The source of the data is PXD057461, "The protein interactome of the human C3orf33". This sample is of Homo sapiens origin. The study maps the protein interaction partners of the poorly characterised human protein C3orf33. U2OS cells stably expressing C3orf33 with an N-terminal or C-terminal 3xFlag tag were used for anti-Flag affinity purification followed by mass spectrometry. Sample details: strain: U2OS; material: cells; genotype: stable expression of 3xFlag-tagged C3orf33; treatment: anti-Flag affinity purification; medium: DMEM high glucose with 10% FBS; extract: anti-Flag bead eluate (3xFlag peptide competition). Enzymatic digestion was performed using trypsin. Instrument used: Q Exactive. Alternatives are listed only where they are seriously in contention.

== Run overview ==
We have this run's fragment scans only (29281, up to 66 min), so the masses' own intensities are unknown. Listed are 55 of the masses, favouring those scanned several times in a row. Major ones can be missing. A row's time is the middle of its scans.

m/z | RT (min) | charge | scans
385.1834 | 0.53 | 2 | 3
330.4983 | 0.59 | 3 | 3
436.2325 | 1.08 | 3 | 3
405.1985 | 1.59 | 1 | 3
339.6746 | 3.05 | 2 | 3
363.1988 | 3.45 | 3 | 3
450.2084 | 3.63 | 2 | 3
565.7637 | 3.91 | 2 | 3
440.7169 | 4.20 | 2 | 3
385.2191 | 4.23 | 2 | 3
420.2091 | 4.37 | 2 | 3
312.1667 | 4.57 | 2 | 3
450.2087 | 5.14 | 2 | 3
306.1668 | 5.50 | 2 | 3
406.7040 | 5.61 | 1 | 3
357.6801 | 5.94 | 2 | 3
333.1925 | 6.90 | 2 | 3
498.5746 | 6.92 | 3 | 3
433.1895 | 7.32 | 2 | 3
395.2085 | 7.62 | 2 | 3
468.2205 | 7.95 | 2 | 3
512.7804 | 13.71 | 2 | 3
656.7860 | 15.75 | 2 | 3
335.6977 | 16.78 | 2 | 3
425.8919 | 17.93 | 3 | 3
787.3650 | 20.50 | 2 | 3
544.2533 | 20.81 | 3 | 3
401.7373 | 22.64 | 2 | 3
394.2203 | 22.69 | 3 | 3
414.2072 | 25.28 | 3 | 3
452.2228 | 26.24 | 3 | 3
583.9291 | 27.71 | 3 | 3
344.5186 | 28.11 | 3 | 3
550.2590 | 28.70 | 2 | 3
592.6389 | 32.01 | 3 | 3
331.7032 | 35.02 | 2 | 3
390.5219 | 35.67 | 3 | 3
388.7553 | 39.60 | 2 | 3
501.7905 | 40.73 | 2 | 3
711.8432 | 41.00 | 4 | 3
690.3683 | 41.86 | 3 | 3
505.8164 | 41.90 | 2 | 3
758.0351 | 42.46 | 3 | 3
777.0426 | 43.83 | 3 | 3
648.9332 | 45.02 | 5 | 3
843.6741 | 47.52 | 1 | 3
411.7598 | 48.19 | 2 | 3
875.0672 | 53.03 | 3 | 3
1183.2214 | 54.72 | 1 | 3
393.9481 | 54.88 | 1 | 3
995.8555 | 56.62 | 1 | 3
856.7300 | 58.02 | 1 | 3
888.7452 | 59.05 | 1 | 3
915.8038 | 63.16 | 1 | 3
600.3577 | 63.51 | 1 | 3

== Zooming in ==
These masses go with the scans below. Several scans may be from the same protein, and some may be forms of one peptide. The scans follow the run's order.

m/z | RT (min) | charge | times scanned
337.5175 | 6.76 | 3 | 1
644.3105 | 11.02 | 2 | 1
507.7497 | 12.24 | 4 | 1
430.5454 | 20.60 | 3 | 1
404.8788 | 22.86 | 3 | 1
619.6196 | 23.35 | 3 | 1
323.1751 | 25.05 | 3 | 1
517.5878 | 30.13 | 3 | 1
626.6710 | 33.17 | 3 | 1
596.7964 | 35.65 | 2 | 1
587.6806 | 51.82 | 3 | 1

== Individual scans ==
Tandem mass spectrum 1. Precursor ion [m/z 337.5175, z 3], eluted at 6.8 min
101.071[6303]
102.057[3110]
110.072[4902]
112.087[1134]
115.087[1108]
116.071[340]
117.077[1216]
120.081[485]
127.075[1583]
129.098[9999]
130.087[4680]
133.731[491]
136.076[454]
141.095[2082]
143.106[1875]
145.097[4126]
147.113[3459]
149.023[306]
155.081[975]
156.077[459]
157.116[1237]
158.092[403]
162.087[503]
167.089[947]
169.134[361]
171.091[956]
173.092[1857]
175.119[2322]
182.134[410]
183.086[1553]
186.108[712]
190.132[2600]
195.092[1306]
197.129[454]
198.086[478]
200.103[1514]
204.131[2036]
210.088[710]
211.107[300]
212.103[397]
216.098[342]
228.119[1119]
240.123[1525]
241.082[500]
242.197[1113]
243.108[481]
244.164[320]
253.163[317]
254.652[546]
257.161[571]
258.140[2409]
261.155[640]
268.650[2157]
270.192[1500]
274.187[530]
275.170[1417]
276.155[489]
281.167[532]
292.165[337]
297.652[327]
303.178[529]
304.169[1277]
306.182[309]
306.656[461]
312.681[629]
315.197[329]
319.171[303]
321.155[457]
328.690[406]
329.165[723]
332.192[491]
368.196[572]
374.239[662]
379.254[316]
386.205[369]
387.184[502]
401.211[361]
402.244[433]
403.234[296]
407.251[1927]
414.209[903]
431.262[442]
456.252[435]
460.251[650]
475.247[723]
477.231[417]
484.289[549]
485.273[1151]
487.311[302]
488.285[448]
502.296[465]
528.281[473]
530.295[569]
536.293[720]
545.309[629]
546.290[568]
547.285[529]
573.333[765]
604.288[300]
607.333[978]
Leading candidate: RLHEAQEK, probability 99%
Matched peaks:
ion	m/z
immonium Q	101.071
immonium H	110.072
immonium R-NH3	112.087
y1-NH3	130.087
y1	147.113
b3^2	204.131
a2	242.197
b2-NH3	253.163
b4^2	268.650
b2	270.192
y2	276.155
b5^2	304.169
b6^2	368.196
a3	379.254
y3-H2O	386.205
y3-NH3	387.184
b3	407.251
y4	475.247
b4	536.293
y5	604.288
b5	607.333

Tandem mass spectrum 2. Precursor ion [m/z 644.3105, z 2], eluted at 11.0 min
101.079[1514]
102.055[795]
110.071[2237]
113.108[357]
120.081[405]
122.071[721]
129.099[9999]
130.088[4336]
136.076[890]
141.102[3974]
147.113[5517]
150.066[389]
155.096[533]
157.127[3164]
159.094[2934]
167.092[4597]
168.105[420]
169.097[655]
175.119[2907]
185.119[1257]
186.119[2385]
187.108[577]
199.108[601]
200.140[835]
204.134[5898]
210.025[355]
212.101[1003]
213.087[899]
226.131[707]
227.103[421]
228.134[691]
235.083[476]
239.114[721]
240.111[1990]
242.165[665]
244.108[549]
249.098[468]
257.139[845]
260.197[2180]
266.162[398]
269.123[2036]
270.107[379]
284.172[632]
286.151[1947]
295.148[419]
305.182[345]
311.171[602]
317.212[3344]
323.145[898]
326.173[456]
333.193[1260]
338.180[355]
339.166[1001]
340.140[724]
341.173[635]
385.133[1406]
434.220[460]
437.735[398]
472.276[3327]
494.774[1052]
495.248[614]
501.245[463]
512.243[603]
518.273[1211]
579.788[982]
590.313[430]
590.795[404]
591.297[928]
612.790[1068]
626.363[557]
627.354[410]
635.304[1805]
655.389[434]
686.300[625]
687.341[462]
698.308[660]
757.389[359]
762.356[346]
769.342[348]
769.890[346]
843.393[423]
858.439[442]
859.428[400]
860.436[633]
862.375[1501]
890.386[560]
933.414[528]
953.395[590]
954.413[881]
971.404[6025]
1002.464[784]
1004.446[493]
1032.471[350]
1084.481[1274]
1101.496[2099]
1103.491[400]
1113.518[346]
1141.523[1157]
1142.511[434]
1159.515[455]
Leading candidate: ERPEGETGDLGK, probability 99%
Matched peaks:
ion	m/z
a1	102.055
y1-NH3	130.088
y1	147.113
y2-NH3	187.108
y2	204.134
b2-NH3	269.123
b2	286.151
y3	317.212
b4	512.243
y11^2	579.788
y6	590.313
prec-H2O^2	635.304
b6	698.308
b9-H2O	953.395
b9	971.404
y10	1002.464
b10	1084.481
a11	1113.518
b11	1141.523

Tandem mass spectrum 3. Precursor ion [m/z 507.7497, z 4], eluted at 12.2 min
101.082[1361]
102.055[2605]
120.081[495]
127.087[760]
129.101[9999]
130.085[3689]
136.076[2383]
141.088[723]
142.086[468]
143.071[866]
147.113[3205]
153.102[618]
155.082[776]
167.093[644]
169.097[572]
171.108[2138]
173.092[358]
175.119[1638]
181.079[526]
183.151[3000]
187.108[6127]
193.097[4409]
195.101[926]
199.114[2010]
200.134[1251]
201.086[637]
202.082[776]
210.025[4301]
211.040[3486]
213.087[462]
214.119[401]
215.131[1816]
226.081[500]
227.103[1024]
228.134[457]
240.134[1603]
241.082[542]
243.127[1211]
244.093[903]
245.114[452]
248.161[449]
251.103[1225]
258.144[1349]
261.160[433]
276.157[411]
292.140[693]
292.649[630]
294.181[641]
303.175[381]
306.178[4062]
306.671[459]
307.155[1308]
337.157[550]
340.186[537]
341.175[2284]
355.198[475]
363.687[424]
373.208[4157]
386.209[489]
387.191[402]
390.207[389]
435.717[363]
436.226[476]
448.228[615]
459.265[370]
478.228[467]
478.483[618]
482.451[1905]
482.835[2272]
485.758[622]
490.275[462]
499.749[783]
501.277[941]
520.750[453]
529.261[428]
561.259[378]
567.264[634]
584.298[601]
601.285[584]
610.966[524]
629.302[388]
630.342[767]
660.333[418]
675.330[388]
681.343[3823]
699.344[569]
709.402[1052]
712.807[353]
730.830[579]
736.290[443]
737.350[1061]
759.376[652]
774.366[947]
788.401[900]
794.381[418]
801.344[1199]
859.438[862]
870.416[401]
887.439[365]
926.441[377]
Leading candidate: TPLEKEEAENQEEKPEK, probability 99%
Matched peaks:
ion	m/z
immonium E	102.055
y1-H2O	129.101
y1-NH3	130.085
y1	147.113
y3^2	187.108
y2-H2O	258.144
y2	276.157
b3-H2O	294.181
y5-H2O^2	306.671
PLE internal	340.186
b6-NH3^2	341.175
y3-H2O	355.198
y3	373.208
y7-NH3^2	435.717
y10^2	601.285
y5	630.342
b6-NH3	681.343
y6	759.376
y13^2	794.381
y7-NH3	870.416
y7	887.439

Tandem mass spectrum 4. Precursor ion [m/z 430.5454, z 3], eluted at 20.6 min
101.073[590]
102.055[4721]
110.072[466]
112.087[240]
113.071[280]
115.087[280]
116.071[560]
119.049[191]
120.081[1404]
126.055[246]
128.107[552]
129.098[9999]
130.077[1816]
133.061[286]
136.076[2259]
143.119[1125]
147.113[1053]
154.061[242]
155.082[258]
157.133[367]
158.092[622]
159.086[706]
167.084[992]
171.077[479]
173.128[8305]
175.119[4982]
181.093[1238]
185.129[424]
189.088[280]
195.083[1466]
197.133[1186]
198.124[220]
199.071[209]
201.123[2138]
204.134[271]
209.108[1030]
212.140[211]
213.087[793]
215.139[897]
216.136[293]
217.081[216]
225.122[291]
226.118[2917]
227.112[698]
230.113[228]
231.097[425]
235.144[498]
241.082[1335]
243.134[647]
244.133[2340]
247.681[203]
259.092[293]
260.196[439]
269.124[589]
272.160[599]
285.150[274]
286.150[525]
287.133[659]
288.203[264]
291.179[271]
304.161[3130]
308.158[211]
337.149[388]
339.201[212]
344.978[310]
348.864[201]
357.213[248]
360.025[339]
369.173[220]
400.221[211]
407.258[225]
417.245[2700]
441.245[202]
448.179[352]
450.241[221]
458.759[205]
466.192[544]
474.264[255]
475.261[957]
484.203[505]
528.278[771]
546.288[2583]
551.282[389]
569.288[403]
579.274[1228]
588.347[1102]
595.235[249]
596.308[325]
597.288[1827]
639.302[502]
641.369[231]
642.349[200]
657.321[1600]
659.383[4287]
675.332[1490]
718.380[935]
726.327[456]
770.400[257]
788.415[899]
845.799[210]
Leading candidate: EEDKIEEIER, probability 99%
Matched peaks:
ion	m/z
a1	102.055
immonium R-NH3	112.087
y1-NH3	158.092
y1	175.119
a2	231.097
b2-H2O	241.082
b2	259.092
y2-H2O	286.150
y2-NH3	287.133
y2	304.161
DKI internal	357.213
y3-NH3	400.221
y3	417.245
y7-NH3^2	450.241
y7^2	458.759
b4-H2O	484.203
y4-H2O	528.278
y4	546.288
b5-H2O	597.288
y5-H2O	657.321
y5	675.332
b6-H2O	726.327
y6-H2O	770.400
y6	788.415

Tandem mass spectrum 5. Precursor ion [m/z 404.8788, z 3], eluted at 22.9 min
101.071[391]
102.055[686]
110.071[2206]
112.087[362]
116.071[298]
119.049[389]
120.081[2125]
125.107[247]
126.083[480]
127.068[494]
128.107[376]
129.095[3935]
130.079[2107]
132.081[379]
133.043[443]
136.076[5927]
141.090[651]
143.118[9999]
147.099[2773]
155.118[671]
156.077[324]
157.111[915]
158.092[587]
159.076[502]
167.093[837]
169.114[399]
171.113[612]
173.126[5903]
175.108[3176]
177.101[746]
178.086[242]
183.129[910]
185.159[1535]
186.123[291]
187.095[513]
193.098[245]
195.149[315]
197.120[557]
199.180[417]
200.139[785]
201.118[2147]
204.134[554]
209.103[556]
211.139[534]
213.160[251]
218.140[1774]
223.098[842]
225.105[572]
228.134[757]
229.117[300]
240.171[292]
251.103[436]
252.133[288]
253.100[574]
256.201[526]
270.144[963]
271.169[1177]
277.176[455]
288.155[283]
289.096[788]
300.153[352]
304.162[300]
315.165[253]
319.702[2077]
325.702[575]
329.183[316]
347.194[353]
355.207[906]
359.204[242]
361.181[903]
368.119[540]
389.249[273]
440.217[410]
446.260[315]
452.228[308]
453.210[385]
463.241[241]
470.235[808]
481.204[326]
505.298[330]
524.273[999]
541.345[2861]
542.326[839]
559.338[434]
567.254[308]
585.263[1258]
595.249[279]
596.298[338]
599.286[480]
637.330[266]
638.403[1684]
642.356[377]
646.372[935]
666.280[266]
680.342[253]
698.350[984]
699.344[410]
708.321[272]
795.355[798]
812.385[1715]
Leading candidate: LSSLNLDDHAK, probability 99%
Matched peaks:
ion	m/z
immonium H	110.071
a2	173.126
y2-H2O	200.139
b3-H2O	270.144
b3	288.155
y3	355.207
y4-H2O	452.228
y4-NH3	453.210
y8^2	463.241
y4	470.235
y5-H2O	567.254
y5	585.263
y6-H2O	680.342
y6	698.350
y7-NH3	795.355
y7	812.385

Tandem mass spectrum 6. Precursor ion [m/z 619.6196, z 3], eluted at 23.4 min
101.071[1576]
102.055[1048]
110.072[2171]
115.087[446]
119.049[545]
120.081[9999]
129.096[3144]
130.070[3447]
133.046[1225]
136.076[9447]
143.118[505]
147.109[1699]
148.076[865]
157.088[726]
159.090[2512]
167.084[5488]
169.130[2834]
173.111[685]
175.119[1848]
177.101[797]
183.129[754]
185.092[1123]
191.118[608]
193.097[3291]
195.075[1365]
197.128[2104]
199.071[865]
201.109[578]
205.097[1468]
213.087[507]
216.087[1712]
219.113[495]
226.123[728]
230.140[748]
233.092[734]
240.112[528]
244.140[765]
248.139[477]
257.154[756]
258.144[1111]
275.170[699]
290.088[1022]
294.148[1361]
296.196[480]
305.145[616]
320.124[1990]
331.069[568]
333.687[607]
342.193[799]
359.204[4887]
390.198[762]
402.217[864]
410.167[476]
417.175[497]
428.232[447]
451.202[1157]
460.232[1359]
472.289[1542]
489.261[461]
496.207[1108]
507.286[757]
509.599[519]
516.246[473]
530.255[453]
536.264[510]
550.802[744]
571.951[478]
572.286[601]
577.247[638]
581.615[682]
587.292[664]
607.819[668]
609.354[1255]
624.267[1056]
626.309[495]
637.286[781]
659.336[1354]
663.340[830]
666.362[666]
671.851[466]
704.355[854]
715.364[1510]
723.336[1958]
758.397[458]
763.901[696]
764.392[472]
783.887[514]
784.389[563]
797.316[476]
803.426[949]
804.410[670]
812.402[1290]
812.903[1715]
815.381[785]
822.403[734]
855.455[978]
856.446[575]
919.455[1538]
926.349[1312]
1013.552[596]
Leading candidate: HGQQWC[+57.0215]EVQSQVDQK, probability 90%
Matched peaks:
ion	m/z
immonium Q	101.071
immonium E	102.055
immonium H	110.072
immonium W	159.090
y2-NH3	258.144
y2	275.170
y3	390.198
b4	451.202
y4	489.261
b9^2	577.247
b5	637.286
y6	704.355
b6	797.316
y7-NH3	815.381
b7	926.349

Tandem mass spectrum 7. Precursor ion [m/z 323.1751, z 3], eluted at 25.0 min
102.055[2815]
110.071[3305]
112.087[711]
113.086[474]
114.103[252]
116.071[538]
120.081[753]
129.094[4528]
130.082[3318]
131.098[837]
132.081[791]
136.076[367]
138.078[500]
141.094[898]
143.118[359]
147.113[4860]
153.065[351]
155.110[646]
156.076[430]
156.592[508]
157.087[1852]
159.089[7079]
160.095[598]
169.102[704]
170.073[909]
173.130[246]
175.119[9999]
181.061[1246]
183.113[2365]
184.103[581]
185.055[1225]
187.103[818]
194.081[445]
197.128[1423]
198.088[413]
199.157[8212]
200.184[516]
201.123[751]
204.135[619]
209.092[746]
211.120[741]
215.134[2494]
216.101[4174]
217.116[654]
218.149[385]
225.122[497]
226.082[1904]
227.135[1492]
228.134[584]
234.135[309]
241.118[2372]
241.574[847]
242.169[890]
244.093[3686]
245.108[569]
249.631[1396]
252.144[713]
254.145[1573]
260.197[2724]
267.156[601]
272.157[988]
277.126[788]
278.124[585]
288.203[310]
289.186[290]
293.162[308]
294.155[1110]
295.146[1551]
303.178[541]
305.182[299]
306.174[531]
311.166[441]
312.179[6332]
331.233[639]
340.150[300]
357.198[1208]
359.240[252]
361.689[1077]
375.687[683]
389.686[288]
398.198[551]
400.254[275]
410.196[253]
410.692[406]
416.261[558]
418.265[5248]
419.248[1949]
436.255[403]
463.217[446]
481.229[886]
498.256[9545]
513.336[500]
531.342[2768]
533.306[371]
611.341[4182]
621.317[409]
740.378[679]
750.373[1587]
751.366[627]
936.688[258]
Leading candidate: LNEIWHR, probability 99%
Matched peaks:
ion	m/z
immonium E	102.055
immonium H	110.071
immonium R-NH3	112.087
y2^2	156.592
immonium W	159.089
immonium W+i	160.095
y1	175.119
b2	228.134
y3-NH3^2	241.118
y3^2	249.631
y4^2	306.174
y2	312.179
b3-NH3	340.150
y5-H2O^2	361.689
y3-NH3	481.229
y3	498.256
y4	611.341
y5	740.378

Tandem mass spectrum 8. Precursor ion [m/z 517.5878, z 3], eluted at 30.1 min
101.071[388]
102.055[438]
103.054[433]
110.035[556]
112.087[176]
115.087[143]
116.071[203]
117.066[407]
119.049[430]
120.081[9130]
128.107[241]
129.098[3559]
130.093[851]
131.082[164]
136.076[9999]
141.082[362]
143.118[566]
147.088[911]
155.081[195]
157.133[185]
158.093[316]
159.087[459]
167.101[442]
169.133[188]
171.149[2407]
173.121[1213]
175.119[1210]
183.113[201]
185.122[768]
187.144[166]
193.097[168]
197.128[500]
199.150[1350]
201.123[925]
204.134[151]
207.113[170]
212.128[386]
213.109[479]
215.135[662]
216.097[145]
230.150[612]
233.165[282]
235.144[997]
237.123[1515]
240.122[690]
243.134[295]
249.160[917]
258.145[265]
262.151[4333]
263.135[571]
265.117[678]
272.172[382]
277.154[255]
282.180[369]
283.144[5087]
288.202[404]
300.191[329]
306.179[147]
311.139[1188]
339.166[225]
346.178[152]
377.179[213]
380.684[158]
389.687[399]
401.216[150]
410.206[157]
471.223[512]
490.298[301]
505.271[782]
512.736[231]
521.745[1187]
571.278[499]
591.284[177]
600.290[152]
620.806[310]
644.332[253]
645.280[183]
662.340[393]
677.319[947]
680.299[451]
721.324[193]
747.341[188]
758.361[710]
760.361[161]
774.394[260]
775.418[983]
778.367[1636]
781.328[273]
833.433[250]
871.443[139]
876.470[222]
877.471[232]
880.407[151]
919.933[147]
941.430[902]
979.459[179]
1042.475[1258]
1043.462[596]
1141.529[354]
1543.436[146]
Leading candidate: FYVVTYTGDKDSR, probability 99%
Matched peaks:
ion	m/z
immonium R-NH3	112.087
immonium F	120.081
immonium Y	136.076
y1-NH3	158.093
y1	175.119
VT-H2O internal	183.113
VT internal	201.123
TY-CO internal	237.123
y2	262.151
TY internal	265.117
VVT-H2O internal	282.180
a2	283.144
VVT internal	300.191
b2	311.139
y6^2	339.166
y3	377.179
y7-H2O^2	380.684
y7^2	389.687
b3	410.206
y8^2	471.223
y4	505.271
y9-H2O^2	512.736
y9^2	521.745
y10^2	571.278
y11^2	620.806
y6	677.319
b12-NH3^2	680.299
y7-H2O	760.361
y7	778.367
y8	941.430
y9	1042.475

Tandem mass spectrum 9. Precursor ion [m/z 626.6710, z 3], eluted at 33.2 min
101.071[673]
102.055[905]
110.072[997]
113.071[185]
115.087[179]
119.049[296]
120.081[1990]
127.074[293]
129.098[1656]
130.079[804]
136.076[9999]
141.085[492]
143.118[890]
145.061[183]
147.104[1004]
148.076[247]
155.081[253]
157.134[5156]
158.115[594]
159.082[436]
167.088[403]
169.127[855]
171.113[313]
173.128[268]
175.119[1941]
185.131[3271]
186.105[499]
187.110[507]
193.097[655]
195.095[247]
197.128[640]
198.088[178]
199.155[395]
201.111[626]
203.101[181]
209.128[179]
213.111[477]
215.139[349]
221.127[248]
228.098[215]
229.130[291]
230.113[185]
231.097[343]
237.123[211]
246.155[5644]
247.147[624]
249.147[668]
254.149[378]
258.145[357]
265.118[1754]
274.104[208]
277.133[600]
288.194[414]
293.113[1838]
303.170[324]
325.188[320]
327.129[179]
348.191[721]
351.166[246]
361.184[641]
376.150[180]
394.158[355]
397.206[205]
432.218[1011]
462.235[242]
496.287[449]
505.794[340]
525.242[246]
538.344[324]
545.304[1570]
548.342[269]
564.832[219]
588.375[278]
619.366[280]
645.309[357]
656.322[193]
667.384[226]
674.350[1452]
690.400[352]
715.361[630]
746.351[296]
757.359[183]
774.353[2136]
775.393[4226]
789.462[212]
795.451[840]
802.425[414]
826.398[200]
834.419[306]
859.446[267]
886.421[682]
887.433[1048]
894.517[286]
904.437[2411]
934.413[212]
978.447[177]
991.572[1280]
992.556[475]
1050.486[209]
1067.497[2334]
Leading candidate: [+57.0215]-RPNYGEIPVQEHLLR, probability 50%; something unlisted, probability 50%
Matched peaks:
ion	m/z
immonium Q	101.071
immonium E	102.055
immonium H	110.072
immonium Y	136.076
y1	175.119
y5-H2O^2	325.188
GEIP internal	397.206
y8^2	496.287
y4	538.344
b5	645.309
y5	667.384
b6	774.353
y6	795.451
a7	859.446
b7	887.433
y7	894.517
y8	991.572

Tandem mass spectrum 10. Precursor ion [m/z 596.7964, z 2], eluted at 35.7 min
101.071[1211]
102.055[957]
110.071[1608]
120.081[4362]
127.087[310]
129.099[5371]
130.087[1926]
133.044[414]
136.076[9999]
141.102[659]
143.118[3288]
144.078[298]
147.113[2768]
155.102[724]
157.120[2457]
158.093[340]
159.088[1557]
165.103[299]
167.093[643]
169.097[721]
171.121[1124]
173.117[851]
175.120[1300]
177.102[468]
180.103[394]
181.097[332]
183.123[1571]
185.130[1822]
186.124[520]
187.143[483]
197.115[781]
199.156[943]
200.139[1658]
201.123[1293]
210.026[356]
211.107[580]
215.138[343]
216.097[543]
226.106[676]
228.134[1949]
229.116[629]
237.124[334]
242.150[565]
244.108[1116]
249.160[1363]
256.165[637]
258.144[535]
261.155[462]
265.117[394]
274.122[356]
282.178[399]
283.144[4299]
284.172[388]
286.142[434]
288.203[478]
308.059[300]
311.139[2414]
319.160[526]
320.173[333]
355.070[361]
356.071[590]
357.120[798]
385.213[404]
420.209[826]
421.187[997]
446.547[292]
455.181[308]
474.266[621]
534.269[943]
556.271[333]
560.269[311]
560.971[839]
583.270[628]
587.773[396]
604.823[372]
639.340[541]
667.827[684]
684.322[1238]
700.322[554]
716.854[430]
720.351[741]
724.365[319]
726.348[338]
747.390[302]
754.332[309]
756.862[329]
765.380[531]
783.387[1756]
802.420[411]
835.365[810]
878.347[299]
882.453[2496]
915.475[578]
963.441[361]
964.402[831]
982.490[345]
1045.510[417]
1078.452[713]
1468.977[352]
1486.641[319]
Against scan 8, the neutral mass is about 358.16 Da lighter. Recurring here: that scan's b2. Shifted by that mass: that scan's y4 to 147.113 (y1 here), y6 to 319.160 (y3 here), y7 to 420.209 (y4 here), y8 to 583.270 (y5 here), y9 to 684.322 (y6 here).
Leading candidate: FYVVTYTGDK, probability 99%
Matched peaks:
ion	m/z
immonium F	120.081
y1-NH3	130.087
immonium Y	136.076
y1	147.113
a2	283.144
b2	311.139
y3	319.160
y4	420.209
y5	583.270
y6	684.322
y7-H2O	765.380
y7	783.387
y8	882.453
y9	1045.510

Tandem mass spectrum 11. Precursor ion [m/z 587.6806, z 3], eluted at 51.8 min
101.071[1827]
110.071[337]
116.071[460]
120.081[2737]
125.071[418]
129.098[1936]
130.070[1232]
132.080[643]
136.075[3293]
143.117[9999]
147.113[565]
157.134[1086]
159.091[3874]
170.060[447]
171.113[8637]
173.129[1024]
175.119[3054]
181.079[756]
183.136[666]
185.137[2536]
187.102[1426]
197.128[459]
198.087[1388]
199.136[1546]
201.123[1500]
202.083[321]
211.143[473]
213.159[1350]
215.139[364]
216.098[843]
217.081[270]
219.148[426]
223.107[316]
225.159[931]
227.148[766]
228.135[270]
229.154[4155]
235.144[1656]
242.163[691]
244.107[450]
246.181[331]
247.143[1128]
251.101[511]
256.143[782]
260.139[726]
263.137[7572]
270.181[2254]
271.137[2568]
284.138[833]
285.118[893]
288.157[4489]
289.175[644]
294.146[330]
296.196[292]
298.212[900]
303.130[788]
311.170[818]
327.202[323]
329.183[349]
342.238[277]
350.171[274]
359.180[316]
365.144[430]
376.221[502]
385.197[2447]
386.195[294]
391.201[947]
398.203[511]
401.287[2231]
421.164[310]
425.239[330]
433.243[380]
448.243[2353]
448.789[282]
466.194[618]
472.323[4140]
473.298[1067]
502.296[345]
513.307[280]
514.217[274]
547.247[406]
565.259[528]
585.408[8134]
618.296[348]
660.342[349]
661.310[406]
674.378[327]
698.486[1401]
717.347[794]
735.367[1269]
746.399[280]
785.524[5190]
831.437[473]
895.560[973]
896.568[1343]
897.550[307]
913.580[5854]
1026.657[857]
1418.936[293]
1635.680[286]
Leading candidate: AVVYSNTIQSIIAIIR, probability 99%
Matched peaks:
ion	m/z
immonium Q	101.071
immonium Y	136.075
a2	143.117
b2	171.113
SI-CO internal	173.129
y1	175.119
TI-H2O internal	197.128
NT-H2O internal	198.087
SI internal	201.123
SN internal	202.083
TI internal	215.139
NT internal	216.098
YS-CO internal	223.107
VY-CO internal	235.144
YS internal	251.101
VY internal	263.137
b3	270.181
SNT-H2O internal	285.118
IIA internal	298.212
SNT internal	303.130
NTI-H2O internal	311.170
NTI internal	329.183
VYS internal	350.171
YSN internal	365.144
y3	401.287
b4	433.243
YSNT internal	466.194
y4	472.323
y5	585.408
y6	698.486
b7	735.367
y7	785.524
y8	913.580
y9	1026.657

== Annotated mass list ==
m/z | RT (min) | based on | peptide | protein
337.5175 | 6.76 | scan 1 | RLHEAQEK | SPECC1L
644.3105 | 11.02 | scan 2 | ERPEGETGDLGK | CHD3
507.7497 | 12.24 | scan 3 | TPLEKEEAENQEEKPEK | CHD3
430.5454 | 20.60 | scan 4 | EEDKIEEIER | CHD3
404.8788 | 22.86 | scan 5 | LSSLNLDDHAK | MRPS35
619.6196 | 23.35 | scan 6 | HGQQWC[+57.0215]EVQSQVDQK | ULBP3
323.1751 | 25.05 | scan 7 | LNEIWHR | CHD3
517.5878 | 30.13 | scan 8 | FYVVTYTGDKDSR | CHD3
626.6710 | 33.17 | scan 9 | [+57.0215]-RPNYGEIPVQEHLLR (uncertain) | SPECC1L, if the peptide is right
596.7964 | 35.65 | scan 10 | FYVVTYTGDK | CHD3 (or a close relative)
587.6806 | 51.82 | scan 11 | AVVYSNTIQSIIAIIR | GNAI1

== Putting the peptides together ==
- Scans 2, 3, 4, 7, 8 and 10: 6 peptides of Chromodomain-helicase-DNA-binding protein 3 (CHD3, Q12873). These scans cover residues 811-823, 1295-1304, 1569-1585, 1663-1674 and 1736-1742 of its 2000 residues. 1 of the peptides could also come from a close relative.